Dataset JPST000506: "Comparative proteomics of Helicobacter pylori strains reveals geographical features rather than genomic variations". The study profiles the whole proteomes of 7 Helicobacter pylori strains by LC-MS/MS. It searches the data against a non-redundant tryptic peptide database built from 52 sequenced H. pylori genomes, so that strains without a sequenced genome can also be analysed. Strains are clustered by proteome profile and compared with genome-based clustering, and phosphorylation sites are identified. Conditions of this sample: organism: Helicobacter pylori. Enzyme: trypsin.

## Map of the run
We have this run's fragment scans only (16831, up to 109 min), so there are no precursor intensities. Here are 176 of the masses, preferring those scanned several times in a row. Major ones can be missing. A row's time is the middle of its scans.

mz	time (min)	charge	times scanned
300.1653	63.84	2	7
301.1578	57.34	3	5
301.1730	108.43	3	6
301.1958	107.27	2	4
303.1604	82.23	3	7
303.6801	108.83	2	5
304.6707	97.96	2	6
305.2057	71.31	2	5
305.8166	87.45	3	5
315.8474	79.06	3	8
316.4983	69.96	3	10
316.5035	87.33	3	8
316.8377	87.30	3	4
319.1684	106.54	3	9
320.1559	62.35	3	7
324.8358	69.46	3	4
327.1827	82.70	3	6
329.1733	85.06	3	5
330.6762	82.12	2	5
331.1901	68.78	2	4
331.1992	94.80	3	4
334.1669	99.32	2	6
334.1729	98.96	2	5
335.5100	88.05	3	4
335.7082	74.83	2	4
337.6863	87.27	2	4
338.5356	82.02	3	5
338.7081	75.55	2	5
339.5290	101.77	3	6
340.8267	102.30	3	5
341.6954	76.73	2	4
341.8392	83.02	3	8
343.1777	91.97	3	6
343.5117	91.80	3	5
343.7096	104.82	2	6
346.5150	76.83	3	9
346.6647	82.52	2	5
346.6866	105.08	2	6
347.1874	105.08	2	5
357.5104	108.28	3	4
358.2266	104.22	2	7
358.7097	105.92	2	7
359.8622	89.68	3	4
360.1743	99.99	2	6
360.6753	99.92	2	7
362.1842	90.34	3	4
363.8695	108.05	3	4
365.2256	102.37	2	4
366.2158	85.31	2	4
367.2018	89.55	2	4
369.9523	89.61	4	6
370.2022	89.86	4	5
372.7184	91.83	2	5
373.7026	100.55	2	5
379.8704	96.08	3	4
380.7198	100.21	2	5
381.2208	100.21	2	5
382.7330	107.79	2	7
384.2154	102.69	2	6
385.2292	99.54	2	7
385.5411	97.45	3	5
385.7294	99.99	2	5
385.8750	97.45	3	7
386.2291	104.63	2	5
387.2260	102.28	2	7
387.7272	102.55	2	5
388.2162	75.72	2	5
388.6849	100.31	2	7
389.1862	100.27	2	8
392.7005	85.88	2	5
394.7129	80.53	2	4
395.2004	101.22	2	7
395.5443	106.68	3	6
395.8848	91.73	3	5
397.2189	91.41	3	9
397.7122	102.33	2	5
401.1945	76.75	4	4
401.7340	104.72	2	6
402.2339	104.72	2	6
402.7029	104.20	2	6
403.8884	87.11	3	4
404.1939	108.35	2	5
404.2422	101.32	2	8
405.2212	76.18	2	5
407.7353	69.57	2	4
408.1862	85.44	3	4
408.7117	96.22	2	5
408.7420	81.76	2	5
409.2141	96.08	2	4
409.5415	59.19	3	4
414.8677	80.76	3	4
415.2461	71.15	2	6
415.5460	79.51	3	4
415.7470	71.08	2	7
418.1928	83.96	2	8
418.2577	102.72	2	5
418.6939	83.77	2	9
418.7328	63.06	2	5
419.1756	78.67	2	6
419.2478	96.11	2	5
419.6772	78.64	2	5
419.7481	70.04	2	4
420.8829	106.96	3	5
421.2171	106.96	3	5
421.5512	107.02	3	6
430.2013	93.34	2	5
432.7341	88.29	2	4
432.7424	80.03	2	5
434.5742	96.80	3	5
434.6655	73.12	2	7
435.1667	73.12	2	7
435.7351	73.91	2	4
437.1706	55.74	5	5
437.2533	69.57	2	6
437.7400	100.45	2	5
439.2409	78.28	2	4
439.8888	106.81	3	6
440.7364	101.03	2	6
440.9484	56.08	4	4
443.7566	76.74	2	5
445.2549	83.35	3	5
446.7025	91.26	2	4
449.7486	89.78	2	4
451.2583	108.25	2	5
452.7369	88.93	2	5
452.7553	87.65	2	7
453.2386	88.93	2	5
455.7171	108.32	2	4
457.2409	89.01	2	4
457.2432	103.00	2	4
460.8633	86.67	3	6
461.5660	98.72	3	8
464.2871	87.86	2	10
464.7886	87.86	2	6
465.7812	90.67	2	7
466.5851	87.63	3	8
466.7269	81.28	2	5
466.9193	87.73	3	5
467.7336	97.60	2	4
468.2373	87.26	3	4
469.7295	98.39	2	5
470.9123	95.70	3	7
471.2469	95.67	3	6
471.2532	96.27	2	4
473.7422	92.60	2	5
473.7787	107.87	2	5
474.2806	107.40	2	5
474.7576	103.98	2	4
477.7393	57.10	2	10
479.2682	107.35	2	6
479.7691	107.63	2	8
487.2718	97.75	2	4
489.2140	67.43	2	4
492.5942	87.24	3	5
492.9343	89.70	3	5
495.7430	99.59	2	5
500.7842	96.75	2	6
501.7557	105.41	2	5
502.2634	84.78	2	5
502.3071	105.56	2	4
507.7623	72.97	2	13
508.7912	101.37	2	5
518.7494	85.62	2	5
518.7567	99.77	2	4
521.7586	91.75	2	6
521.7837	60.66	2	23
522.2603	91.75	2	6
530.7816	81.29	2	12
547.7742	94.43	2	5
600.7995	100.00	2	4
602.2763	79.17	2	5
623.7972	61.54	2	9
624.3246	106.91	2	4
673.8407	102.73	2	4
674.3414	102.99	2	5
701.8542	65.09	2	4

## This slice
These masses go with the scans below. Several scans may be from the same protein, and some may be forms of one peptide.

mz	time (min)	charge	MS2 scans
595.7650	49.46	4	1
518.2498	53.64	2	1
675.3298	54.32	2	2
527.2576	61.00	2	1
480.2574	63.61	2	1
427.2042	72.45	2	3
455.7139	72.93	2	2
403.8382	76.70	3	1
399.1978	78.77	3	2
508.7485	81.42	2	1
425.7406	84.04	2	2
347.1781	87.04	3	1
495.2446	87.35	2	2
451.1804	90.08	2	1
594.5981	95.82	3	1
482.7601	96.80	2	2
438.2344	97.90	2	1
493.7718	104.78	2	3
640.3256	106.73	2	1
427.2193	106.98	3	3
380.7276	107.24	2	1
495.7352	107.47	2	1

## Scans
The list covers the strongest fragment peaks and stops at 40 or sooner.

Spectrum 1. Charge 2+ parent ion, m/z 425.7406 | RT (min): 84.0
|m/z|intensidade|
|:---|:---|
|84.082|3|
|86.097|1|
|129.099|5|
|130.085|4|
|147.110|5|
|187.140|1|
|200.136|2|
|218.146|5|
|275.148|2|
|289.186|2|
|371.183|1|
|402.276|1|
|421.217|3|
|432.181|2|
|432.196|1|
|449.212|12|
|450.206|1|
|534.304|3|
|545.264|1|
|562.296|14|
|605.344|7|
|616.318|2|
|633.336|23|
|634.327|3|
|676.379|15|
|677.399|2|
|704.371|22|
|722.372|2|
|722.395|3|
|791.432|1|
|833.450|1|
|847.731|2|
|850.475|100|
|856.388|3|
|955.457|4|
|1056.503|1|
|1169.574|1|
Possible peptides:
1. RYEIAAK | 98%
Source protein: Ferric uptake regulation protein (fur, O25671)
Fragment assignments: 86.097 = imm. L/I, 130.085 = y1-NH3, 147.110 = y1, 200.136 = y2-H2O, 218.146 = y2, 289.186 = y3, 402.276 = y4, 421.217 = a3, 432.181 = b3-NH3, 449.212 = b3, 534.304 = a4, 545.264 = b4-NH3, 562.296 = b4, 616.318 = b5-NH3, 633.336 = b5, 676.379 = y6-H2O, 704.371 = b6, 850.475 = prec

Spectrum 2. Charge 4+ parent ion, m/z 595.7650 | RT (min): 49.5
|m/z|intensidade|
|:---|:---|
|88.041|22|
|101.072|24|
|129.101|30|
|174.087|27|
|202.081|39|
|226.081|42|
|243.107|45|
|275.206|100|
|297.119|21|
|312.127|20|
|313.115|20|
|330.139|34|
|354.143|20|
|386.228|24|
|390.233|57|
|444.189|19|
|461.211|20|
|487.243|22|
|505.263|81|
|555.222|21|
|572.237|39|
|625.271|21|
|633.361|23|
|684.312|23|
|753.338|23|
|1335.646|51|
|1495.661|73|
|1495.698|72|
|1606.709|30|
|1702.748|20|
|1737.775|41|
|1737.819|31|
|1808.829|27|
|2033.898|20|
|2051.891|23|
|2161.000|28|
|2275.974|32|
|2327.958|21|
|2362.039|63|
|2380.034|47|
Possible peptides:
1. NSQNQANQC(+57.02)NANHEHKN(+0.98)DKK | 98%
Source protein: Uncharacterized protein (HG562_07995, A0A083YES3)
Fragment assignments: 88.041 = imm. D, 101.072 = imm. Q, 129.101 = y1-H2O, 174.087 = a2, 202.081 = b2, 243.107 = int. QN, 275.206 = y2, 312.127 = b3-H2O, 313.115 = b3-NH3, 330.139 = b3, 390.233 = y3, 444.189 = b4, 487.243 = y4-H2O, 505.263 = y4, 555.222 = b5-NH3, 572.237 = b5, 625.271 = b6-H2O, 633.361 = y5, 684.312 = y17(3+), 1335.646 = y11, 1495.661 = y12, 1606.709 = y13-NH3, 1737.775 = y14, 1808.829 = y15, 2033.898 = y17-NH3, 2161.000 = y18-H2O, 2380.034 = prec

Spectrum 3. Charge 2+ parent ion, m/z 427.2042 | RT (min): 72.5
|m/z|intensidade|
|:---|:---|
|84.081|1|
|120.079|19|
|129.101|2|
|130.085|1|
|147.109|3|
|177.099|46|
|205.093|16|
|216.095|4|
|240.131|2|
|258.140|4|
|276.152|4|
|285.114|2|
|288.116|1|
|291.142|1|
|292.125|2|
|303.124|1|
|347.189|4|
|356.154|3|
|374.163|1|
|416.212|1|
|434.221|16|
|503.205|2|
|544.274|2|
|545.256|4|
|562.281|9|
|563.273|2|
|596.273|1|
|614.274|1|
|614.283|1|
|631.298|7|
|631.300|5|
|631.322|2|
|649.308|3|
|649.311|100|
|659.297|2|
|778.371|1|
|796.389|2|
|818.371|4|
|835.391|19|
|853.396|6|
Possible peptides:
1. GFSQSAEK | 99%
Source protein: Pyruvate ferredoxin oxidoreductase (EGW01_02430, A0A2A6WT82)
Fragment assignments: 84.081 = imm. K-NH3, 120.079 = imm. F, 129.101 = y1-H2O, 130.085 = y1-NH3, 147.109 = y1, 177.099 = a2, 205.093 = b2, 216.095 = int. SQ, 258.140 = y2-H2O, 276.152 = y2, 288.116 = int. SAE, 292.125 = b3, 347.189 = y3, 374.163 = int. SQSA, 416.212 = y4-H2O, 434.221 = y4, 544.274 = y5-H2O, 545.256 = y5-NH3, 562.281 = y5, 631.300 = y6-H2O, 649.311 = y6, 778.371 = y7-H2O, 796.389 = y7, 853.396 = prec

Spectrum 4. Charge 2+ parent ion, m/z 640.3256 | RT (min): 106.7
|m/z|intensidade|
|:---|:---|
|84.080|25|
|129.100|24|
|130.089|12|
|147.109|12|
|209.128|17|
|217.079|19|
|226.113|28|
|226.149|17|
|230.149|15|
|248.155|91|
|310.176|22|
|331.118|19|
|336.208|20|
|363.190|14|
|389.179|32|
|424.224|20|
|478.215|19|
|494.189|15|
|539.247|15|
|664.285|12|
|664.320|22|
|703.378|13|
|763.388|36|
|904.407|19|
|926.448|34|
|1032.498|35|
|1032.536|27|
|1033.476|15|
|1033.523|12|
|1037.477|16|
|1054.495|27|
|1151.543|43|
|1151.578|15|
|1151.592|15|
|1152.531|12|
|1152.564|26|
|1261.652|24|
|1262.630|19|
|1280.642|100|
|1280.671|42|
Possible peptides:
1. KPQYVSVDDTK | 99%
Source protein: Cag pathogenicity island protein 3 (cag3, A0A2Z5VEI8)
Fragment assignments: 84.080 = imm. K-NH3, 209.128 = b2-NH3, 230.149 = y2-H2O, 336.208 = b3-H2O, 363.190 = y3, 478.215 = y4, 664.320 = y6, 703.378 = b6, 763.388 = y7, 926.448 = y8, 1032.498 = b9, 1037.477 = y9-NH3, 1054.495 = y9, 1151.543 = y10

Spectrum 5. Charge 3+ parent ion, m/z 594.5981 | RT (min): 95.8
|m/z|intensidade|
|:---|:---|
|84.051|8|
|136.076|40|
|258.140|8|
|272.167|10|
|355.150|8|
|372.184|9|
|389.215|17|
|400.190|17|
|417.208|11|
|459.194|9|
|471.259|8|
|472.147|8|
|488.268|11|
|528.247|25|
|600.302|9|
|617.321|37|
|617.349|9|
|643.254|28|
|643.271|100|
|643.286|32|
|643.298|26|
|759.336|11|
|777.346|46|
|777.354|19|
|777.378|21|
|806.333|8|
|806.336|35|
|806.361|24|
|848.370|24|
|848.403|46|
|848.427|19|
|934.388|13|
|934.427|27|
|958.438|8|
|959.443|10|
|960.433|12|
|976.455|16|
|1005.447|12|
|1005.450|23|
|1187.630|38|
Possible peptides:
1. RENQDYQAC(+57.02)EVNQK | 99%
Source protein: Uncharacterized protein (EGM89_03280, A0AB74KMA1)
Fragment assignments: 136.076 = imm. Y, 258.140 = y2-NH3, 372.184 = y3-NH3, 389.215 = y3, 400.190 = b3, 459.194 = b7-NH3(2+), 471.259 = y4-NH3, 528.247 = b4, 600.302 = y5-NH3, 617.321 = y5, 643.286 = b5, 759.336 = y6-H2O, 777.354 = y6, 806.336 = b6, 848.403 = y7, 934.388 = b7, 958.438 = y8-H2O, 959.443 = y8-NH3, 976.455 = y8, 1005.447 = b8

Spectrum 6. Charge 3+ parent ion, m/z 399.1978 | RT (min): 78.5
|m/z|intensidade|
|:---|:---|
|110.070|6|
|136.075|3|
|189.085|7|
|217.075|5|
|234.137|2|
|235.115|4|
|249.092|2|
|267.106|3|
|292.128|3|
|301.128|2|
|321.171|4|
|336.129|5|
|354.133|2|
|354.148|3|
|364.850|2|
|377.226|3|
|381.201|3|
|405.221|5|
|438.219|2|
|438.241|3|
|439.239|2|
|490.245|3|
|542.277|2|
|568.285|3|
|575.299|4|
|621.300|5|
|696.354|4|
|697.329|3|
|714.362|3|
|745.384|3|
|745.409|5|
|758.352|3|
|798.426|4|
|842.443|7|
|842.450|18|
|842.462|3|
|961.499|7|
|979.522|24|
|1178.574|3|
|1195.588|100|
Possible peptides:
1. SEHPGIHYQK | 99%
Source protein: Signal peptidase I (lepB, A0AAE7ART3)
Fragment assignments: 110.070 = imm. H, 136.075 = imm. Y, 189.085 = a2, 336.129 = b3-H2O, 354.148 = b3, 438.241 = y3, 542.277 = int. IHYQ, 575.299 = y4, 621.300 = b6, 696.354 = int. PGIHYQ, 745.409 = y6, 758.352 = b7, 842.450 = y7, 979.522 = y8

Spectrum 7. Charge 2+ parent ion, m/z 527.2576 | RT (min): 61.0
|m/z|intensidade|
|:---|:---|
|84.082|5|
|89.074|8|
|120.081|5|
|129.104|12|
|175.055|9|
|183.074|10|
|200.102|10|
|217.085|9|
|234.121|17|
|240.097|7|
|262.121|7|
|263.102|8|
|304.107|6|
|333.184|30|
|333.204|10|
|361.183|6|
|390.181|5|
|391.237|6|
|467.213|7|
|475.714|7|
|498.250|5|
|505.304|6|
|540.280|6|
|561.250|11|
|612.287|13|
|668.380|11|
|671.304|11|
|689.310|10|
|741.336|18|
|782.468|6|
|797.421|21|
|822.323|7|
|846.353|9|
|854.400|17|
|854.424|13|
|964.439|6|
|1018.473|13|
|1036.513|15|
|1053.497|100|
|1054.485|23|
Possible peptides:
1. AQLENHADR | 90%
Source protein: a variant or close relative of IS701 family transposase (RGC53_02595, A0AAW8XCX4)
Fragment assignments: 183.074 = b2-NH3, 200.102 = b2, 361.183 = y3, 498.250 = y4, 612.287 = y5, 741.336 = y6, 854.400 = y7

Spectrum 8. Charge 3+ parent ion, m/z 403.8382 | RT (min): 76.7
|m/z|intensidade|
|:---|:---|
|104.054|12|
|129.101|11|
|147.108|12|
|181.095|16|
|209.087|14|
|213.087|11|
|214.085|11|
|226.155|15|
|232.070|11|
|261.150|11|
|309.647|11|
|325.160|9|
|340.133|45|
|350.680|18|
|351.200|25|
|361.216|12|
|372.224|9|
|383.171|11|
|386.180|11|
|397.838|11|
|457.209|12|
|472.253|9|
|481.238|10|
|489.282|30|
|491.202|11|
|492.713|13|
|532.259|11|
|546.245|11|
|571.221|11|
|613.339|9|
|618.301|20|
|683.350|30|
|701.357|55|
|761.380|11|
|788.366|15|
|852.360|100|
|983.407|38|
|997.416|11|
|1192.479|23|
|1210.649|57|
Possible peptides:
1. EPMSM(+15.99)HGYNK | 99%
Source protein: Transcription elongation factor GreA (greA, A0A1A9GZR6)
Fragment assignments: 104.054 = imm. M, 129.101 = y1-H2O, 309.647 = y5(2+), 340.133 = b3-H2O, 383.171 = y6(2+), 397.838 = prec-H2O(3+), 481.238 = y4, 618.301 = y5, 788.366 = y7-CH4SO, 852.360 = y7, 983.407 = y8

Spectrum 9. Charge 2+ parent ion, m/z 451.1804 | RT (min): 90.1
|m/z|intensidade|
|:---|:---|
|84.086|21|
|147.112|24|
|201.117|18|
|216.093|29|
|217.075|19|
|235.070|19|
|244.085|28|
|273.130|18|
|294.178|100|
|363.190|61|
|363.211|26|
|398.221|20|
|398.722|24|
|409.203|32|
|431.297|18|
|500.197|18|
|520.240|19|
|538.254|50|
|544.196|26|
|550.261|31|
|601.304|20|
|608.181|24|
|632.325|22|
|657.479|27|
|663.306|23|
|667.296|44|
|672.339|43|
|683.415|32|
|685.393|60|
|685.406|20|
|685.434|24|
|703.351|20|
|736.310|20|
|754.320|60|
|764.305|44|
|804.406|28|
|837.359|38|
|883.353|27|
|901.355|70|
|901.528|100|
Possible peptides:
1. M(+15.99)SEEDFK | 99%
Source protein: DUF1104 domain-containing protein (HG562_03345, A0A377RZQ2)
Fragment assignments: 147.112 = y1, 235.070 = b2, 294.178 = y2, 409.203 = y3, 520.240 = y4-H2O, 538.254 = y4, 608.181 = b5, 667.296 = y5, 736.310 = y6-H2O, 754.320 = y6, 901.355 = prec

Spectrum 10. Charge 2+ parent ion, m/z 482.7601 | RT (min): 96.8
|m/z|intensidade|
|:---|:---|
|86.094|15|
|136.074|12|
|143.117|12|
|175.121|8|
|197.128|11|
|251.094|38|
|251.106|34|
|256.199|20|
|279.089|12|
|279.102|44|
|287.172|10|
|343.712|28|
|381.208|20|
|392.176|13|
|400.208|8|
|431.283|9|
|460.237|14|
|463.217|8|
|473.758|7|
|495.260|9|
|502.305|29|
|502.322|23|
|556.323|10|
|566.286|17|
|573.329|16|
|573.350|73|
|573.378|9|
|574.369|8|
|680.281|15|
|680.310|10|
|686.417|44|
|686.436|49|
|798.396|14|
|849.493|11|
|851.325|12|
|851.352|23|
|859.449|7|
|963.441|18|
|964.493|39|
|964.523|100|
Possible peptides:
1. DYLAAQKR | 99%
Source protein: Pyruvate ferredoxin oxidoreductase (EGW01_02430, A0A2A6WT82)
Fragment assignments: 86.094 = imm. L/I, 136.074 = imm. Y, 175.121 = y1, 251.106 = a2, 279.102 = b2, 287.172 = y5(2+), 392.176 = b3, 463.217 = b4, 473.758 = prec-H2O(2+), 502.305 = y4, 556.323 = y5-NH3, 573.350 = y5, 686.436 = y6, 849.493 = y7, 964.523 = prec

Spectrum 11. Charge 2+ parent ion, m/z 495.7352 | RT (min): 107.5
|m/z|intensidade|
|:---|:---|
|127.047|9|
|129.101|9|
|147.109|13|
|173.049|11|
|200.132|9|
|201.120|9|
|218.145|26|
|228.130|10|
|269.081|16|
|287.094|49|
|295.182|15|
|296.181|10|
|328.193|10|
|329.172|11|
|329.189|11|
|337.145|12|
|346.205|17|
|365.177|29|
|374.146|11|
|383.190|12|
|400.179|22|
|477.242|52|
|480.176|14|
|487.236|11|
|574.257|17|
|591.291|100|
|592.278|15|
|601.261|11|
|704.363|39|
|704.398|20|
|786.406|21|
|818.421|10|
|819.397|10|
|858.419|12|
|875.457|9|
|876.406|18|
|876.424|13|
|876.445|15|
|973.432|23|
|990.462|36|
Possible peptides:
1. N(+0.98)GNLNMQAK | 80%
2. NGN(+0.98)LNMQAK | 15%
Source protein: CAG pathogenicity island protein 12 (cagT, Q9ZLU5)
Fragment assignments, taking the likeliest candidate: 129.101 = y1-H2O, 147.109 = y1, 201.120 = y2-NH3, 218.145 = y2, 228.130 = int. NL, 269.081 = b3-H2O, 287.094 = b3, 328.193 = y3-H2O, 346.205 = y3, 374.146 = int. NMQ, 400.179 = b4, 477.242 = y4, 574.257 = y5-NH3, 591.291 = y5, 704.363 = y6, 818.421 = y7, 858.419 = y8-NH3, 875.457 = y8, 990.462 = prec

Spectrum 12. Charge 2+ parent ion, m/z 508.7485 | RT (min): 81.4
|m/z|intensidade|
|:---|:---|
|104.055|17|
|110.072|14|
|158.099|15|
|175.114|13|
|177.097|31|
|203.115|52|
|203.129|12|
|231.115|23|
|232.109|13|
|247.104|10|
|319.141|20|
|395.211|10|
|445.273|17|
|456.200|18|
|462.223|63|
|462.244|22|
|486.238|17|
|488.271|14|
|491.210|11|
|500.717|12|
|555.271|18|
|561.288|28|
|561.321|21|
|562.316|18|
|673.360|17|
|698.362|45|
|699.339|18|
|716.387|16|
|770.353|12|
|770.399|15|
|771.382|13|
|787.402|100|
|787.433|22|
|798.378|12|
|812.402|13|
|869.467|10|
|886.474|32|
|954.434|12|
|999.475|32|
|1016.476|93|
Possible peptides:
1. (+57.02)-FNHVSAER | 85%
2. anything else | 15%
Source protein: Glucokinase (glk, O25731)
Fragment assignments: 110.072 = imm. H, 319.141 = b2, 456.200 = b3, 462.223 = y4, 555.271 = b4, 561.288 = y5, 698.362 = y6, 812.402 = y7

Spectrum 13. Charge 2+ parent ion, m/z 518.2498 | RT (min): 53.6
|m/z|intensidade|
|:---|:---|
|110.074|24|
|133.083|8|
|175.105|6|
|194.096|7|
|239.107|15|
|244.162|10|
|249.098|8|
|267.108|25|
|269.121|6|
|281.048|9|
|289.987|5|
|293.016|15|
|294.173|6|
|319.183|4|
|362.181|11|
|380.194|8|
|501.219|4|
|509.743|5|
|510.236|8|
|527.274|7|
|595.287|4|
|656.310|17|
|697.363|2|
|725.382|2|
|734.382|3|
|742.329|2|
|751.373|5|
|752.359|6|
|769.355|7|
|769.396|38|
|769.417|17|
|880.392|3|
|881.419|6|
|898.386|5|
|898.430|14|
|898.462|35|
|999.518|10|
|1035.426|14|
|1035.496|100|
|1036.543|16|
Possible peptides:
1. HELETHNR | 99%
Source protein: Large ribosomal subunit protein uL6 (rplF, P56034)
Fragment assignments: 110.074 = imm. H, 249.098 = b2-H2O, 267.108 = b2, 362.181 = b3-H2O, 380.194 = b3, 509.743 = prec-NH3(2+), 510.236 = y4-NH3, 527.274 = y4, 656.310 = y5, 751.373 = y6-H2O, 752.359 = y6-NH3, 769.396 = y6, 881.419 = y7-NH3, 898.430 = y7, 1035.496 = prec

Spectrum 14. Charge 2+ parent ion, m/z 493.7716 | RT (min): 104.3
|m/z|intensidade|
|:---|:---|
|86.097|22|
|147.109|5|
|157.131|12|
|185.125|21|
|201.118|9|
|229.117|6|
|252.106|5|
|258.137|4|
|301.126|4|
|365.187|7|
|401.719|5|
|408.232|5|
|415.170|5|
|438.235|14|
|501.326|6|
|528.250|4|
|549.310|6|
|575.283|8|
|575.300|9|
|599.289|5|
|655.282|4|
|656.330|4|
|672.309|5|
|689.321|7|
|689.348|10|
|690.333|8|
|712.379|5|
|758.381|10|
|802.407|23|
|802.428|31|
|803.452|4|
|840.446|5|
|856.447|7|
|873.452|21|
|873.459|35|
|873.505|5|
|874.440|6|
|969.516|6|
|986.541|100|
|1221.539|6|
Possible peptides:
1. IALNHYQK | 99%
Source protein: D-lactate dehydrogenase (cytochrome) (EGV97_01930, A0A4Y4XJH9)
Fragment assignments: 86.097 = imm. L/I, 157.131 = a2, 185.125 = b2, 401.719 = y6(2+), 438.235 = y3, 549.310 = b5, 575.300 = y4, 672.309 = y5-NH3, 689.348 = y5, 712.379 = b6, 802.428 = y6, 840.446 = b7, 856.447 = y7-NH3, 873.459 = y7, 986.541 = prec

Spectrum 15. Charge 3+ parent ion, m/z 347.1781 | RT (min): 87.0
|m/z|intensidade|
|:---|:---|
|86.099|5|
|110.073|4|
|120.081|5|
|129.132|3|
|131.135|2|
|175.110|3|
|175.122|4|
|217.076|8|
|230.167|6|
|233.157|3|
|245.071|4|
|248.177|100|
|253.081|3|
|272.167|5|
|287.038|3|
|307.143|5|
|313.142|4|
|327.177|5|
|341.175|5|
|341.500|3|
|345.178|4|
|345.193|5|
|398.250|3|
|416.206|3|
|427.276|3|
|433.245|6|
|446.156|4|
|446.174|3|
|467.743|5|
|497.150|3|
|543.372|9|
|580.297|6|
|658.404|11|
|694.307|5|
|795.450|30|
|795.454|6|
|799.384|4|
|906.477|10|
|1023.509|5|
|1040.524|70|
Possible peptides:
1. DEHDVLRR | 98%
Source protein: Ribbon-helix-helix domain-containing protein (C2R72_02080, A0A0B2DP82)
Fragment assignments: 86.099 = imm. L/I, 110.073 = imm. H, 175.122 = y1, 341.175 = prec-H2O(3+), 341.500 = prec-NH3(3+), 427.276 = y3-NH3, 543.372 = y4, 658.404 = y5, 795.454 = y6, 906.477 = y7-H2O

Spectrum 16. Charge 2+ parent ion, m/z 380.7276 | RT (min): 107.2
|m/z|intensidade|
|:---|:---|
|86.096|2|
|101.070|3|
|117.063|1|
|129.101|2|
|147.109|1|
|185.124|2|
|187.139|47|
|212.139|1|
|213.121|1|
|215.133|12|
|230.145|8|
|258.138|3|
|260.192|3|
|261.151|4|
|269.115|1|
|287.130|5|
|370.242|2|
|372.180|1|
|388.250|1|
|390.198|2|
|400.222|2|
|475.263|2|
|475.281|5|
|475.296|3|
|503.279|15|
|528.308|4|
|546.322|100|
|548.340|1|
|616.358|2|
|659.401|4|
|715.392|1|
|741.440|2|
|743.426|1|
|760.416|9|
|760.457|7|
Possible peptides:
1. TIASQLK | 99%
Source protein: UDP-N-acetylmuramoyl-tripeptide--D-alanyl-D-alanine ligase (EC547_00285, A0AB37V2E2)
Fragment assignments: 86.096 = imm. L/I, 101.070 = imm. Q, 129.101 = y1-H2O, 147.109 = y1, 185.124 = int. IA, 187.139 = a2, 215.133 = b2, 260.192 = y2, 287.130 = int. ASQ, 370.242 = y3-H2O, 388.250 = y3, 475.281 = y4, 528.308 = y5-H2O, 546.322 = y5, 659.401 = y6

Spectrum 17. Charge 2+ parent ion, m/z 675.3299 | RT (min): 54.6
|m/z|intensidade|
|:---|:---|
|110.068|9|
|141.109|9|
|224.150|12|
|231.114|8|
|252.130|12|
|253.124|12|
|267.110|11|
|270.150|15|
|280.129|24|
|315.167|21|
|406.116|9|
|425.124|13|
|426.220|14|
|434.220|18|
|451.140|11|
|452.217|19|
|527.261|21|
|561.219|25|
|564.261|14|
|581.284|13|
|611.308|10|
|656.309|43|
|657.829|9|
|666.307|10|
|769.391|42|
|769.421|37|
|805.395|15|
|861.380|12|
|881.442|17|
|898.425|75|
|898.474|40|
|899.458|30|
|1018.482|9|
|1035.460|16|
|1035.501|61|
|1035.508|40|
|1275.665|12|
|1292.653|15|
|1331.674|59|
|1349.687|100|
Possible peptides:
1. (+57.02)-EKHELETHNR | 30%
2. EK(+57.02)HELETHNR | 25%
3. E(+57.02)KHELETHNR | 15%
4. anything else | 30%
Source protein: Large ribosomal subunit protein uL6 (rplF, P56034), if the peptide is right
Fragment assignments, taking the likeliest candidate: 315.167 = b2, 426.220 = y3, 434.220 = b3-H2O, 452.217 = b3, 527.261 = y4, 656.309 = y5, 769.391 = y6, 805.395 = b6-H2O, 898.425 = y7, 1018.482 = y8-NH3, 1035.501 = y8

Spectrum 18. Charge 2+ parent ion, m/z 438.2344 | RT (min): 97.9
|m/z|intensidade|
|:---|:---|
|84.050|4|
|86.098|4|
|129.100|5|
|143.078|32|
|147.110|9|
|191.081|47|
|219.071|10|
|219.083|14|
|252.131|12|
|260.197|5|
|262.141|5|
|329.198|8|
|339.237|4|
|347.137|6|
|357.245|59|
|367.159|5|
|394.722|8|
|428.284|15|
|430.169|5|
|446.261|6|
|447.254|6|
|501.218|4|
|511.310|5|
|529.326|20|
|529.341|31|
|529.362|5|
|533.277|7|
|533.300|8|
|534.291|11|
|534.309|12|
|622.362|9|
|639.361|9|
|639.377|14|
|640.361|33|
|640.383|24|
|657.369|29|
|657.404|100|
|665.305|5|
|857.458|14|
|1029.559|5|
Possible peptides:
1. SMQTAPIK | 99%
Source protein: 3-methyl-2-oxobutanoate hydroxymethyltransferase (panB, O25698)
Fragment assignments: 86.098 = imm. L/I, 129.100 = y1-H2O, 147.110 = y1, 219.083 = b2, 260.197 = y2, 329.198 = y6(2+), 339.237 = y3-H2O, 347.137 = b3, 357.245 = y3, 394.722 = y7(2+), 428.284 = y4, 430.169 = b4-H2O, 501.218 = b5-H2O, 529.341 = y5, 639.377 = y6-H2O, 640.361 = y6-NH3, 657.404 = y6

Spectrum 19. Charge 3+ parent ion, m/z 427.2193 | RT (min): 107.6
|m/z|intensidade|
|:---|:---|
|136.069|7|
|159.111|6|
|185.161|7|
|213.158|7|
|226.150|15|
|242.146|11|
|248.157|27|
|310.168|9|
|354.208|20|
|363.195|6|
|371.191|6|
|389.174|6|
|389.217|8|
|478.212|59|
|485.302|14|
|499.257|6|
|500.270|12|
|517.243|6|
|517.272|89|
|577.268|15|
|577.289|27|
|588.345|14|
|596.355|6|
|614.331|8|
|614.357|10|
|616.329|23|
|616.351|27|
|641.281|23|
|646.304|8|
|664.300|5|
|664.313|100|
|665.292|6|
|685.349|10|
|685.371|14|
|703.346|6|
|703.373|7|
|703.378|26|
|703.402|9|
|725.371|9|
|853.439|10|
Same neutral mass as scan 4, at another charge. Shared peaks include that scan's b6, y4 and y6.
Possible peptides:
1. KPQYVSVDDTK | 99%
Source protein: Cag pathogenicity island protein 3 (cag3, A0A2Z5VEI8)
Fragment assignments: 226.150 = b2, 248.157 = y2, 354.208 = b3, 478.212 = y4, 499.257 = b4-H2O, 517.272 = b4, 577.289 = y5, 588.345 = a5, 616.351 = b5, 646.304 = y6-H2O, 664.313 = y6, 685.371 = b6-H2O, 703.378 = b6

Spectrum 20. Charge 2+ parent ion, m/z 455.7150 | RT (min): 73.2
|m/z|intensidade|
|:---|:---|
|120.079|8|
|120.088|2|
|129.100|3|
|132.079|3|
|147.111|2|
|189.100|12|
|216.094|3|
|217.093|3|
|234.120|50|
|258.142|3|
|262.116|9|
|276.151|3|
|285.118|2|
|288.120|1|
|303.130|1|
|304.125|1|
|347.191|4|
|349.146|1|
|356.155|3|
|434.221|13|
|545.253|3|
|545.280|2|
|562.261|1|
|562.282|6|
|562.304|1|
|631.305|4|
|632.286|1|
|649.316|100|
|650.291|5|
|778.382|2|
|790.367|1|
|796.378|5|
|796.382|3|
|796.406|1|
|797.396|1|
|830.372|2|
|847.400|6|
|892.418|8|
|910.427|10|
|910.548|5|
Relative to scan 3, this peptide measures about 57.02 Da heavier. The peaks in common include scan 3's y1, y2, y3, y4, y5, y6 and y7. Shifted by that mass: scan 3's b2 to 262.116, b3 to 349.146.
Possible peptides:
1. (+57.02)-GFSQSAEK | 80%
2. anything else | 20%
Source protein: Pyruvate ferredoxin oxidoreductase (EGW01_02430, A0A2A6WT82), if the peptide is right
Fragment assignments: 120.079 = imm. F, 129.100 = y1-H2O, 147.111 = y1, 234.120 = a2, 258.142 = y2-H2O, 262.116 = b2, 276.151 = y2, 285.118 = int. SQS-H2O, 303.130 = int. SQS, 347.191 = y3, 349.146 = b3, 434.221 = y4, 545.253 = y5-NH3, 562.282 = y5, 631.305 = y6-H2O, 632.286 = y6-NH3, 649.316 = y6, 778.382 = y7-H2O, 796.382 = y7

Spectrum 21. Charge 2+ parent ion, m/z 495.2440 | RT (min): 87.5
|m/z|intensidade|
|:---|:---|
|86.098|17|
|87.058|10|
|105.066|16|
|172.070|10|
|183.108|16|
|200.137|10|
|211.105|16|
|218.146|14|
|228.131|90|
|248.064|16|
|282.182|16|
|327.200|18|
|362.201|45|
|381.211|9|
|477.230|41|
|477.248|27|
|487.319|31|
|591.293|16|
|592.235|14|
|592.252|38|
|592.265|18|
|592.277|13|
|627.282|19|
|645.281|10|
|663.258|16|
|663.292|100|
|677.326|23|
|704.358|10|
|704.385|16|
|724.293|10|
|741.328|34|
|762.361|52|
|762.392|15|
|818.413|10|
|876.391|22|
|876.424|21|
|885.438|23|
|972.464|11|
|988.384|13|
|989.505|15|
Possible peptides:
1. NGNLNMQAK | 90%
Source protein: CAG pathogenicity island protein 12 (cagT, Q9ZLU5)
Fragment assignments: 86.098 = imm. L/I, 172.070 = b2, 200.137 = y2-H2O, 218.146 = y2, 477.248 = y4, 591.293 = y5, 704.385 = y6, 818.413 = y7

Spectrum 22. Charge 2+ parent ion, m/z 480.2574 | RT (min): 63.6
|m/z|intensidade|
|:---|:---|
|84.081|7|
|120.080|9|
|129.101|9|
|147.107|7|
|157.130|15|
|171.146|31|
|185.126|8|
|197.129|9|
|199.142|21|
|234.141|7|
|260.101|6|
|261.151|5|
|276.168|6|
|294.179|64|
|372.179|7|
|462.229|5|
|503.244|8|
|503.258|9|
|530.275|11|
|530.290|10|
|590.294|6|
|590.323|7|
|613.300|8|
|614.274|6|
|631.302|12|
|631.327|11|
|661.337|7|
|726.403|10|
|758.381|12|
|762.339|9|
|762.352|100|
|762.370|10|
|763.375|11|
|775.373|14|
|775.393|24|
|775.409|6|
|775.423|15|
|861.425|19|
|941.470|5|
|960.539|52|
Possible peptides:
1. ALNAEDAKK | 90%
Source protein: DUF1104 domain-containing protein (HG562_03345, A0A377RZQ2)
Fragment assignments: 84.081 = imm. K-NH3, 129.101 = y1-H2O, 185.126 = b2, 590.323 = y5, 614.274 = b6, 758.381 = y7-NH3, 775.393 = y7

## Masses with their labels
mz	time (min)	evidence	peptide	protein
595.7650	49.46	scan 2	NSQNQANQC(+57.02)NANHEHKN(+0.98)DKK	Uncharacterized protein (A0A083YES3)
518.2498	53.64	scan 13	HELETHNR	rplF
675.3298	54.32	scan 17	(+57.02)-EKHELETHNR (only a guess)	rplF, if the peptide is right
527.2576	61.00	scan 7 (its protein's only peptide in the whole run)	AQLENHADR	a variant or close relative of IS701 family transposase (A0AAW8XCX4) (rests on one peptide)
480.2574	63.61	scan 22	ALNAEDAKK	DUF1104 domain-containing protein (A0A377RZQ2)
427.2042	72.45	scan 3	GFSQSAEK	Pyruvate ferredoxin oxidoreductase (A0A2A6WT82)
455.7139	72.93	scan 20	(+57.02)-GFSQSAEK (uncertain)	Pyruvate ferredoxin oxidoreductase (A0A2A6WT82), if the peptide is right
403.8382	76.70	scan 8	EPMSM(+15.99)HGYNK	greA
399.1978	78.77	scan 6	SEHPGIHYQK	lepB
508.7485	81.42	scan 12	(+57.02)-FNHVSAER	glk
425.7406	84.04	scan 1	RYEIAAK	fur
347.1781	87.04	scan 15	DEHDVLRR	Ribbon-helix-helix domain-containing protein (A0A0B2DP82)
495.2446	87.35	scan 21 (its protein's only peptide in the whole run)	NGNLNMQAK	cagT (rests on one peptide)
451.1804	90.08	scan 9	M(+15.99)SEEDFK	DUF1104 domain-containing protein (A0A377RZQ2)
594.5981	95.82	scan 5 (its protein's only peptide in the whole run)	RENQDYQAC(+57.02)EVNQK	Uncharacterized protein (A0AB74KMA1) (rests on one peptide)
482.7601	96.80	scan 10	DYLAAQKR	Pyruvate ferredoxin oxidoreductase (A0A2A6WT82)
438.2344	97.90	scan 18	SMQTAPIK	panB
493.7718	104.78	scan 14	IALNHYQK	D-lactate dehydrogenase (cytochrome) (A0A4Y4XJH9)
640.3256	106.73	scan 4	KPQYVSVDDTK	cag3
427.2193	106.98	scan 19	KPQYVSVDDTK	cag3
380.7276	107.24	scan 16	TIASQLK	UDP-N-acetylmuramoyl-tripeptide--D-alanyl-D-alanine ligase (A0AB37V2E2)
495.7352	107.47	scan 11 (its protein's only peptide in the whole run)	N(+0.98)GNLNMQAK (site uncertain)	cagT (rests on one peptide)

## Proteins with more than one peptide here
- Scans 3 and 10: 2 peptides of Pyruvate ferredoxin oxidoreductase (EGW01_02430, A0A2A6WT82). These scans cover residues 10-17 and 272-279 of its 314 residues. Scan 20 may belong here too.
- Scans 9 and 22: 2 peptides of DUF1104 domain-containing protein (HG562_03345, A0A377RZQ2). These scans cover residues 56-64 and 80-86 of its 140 residues.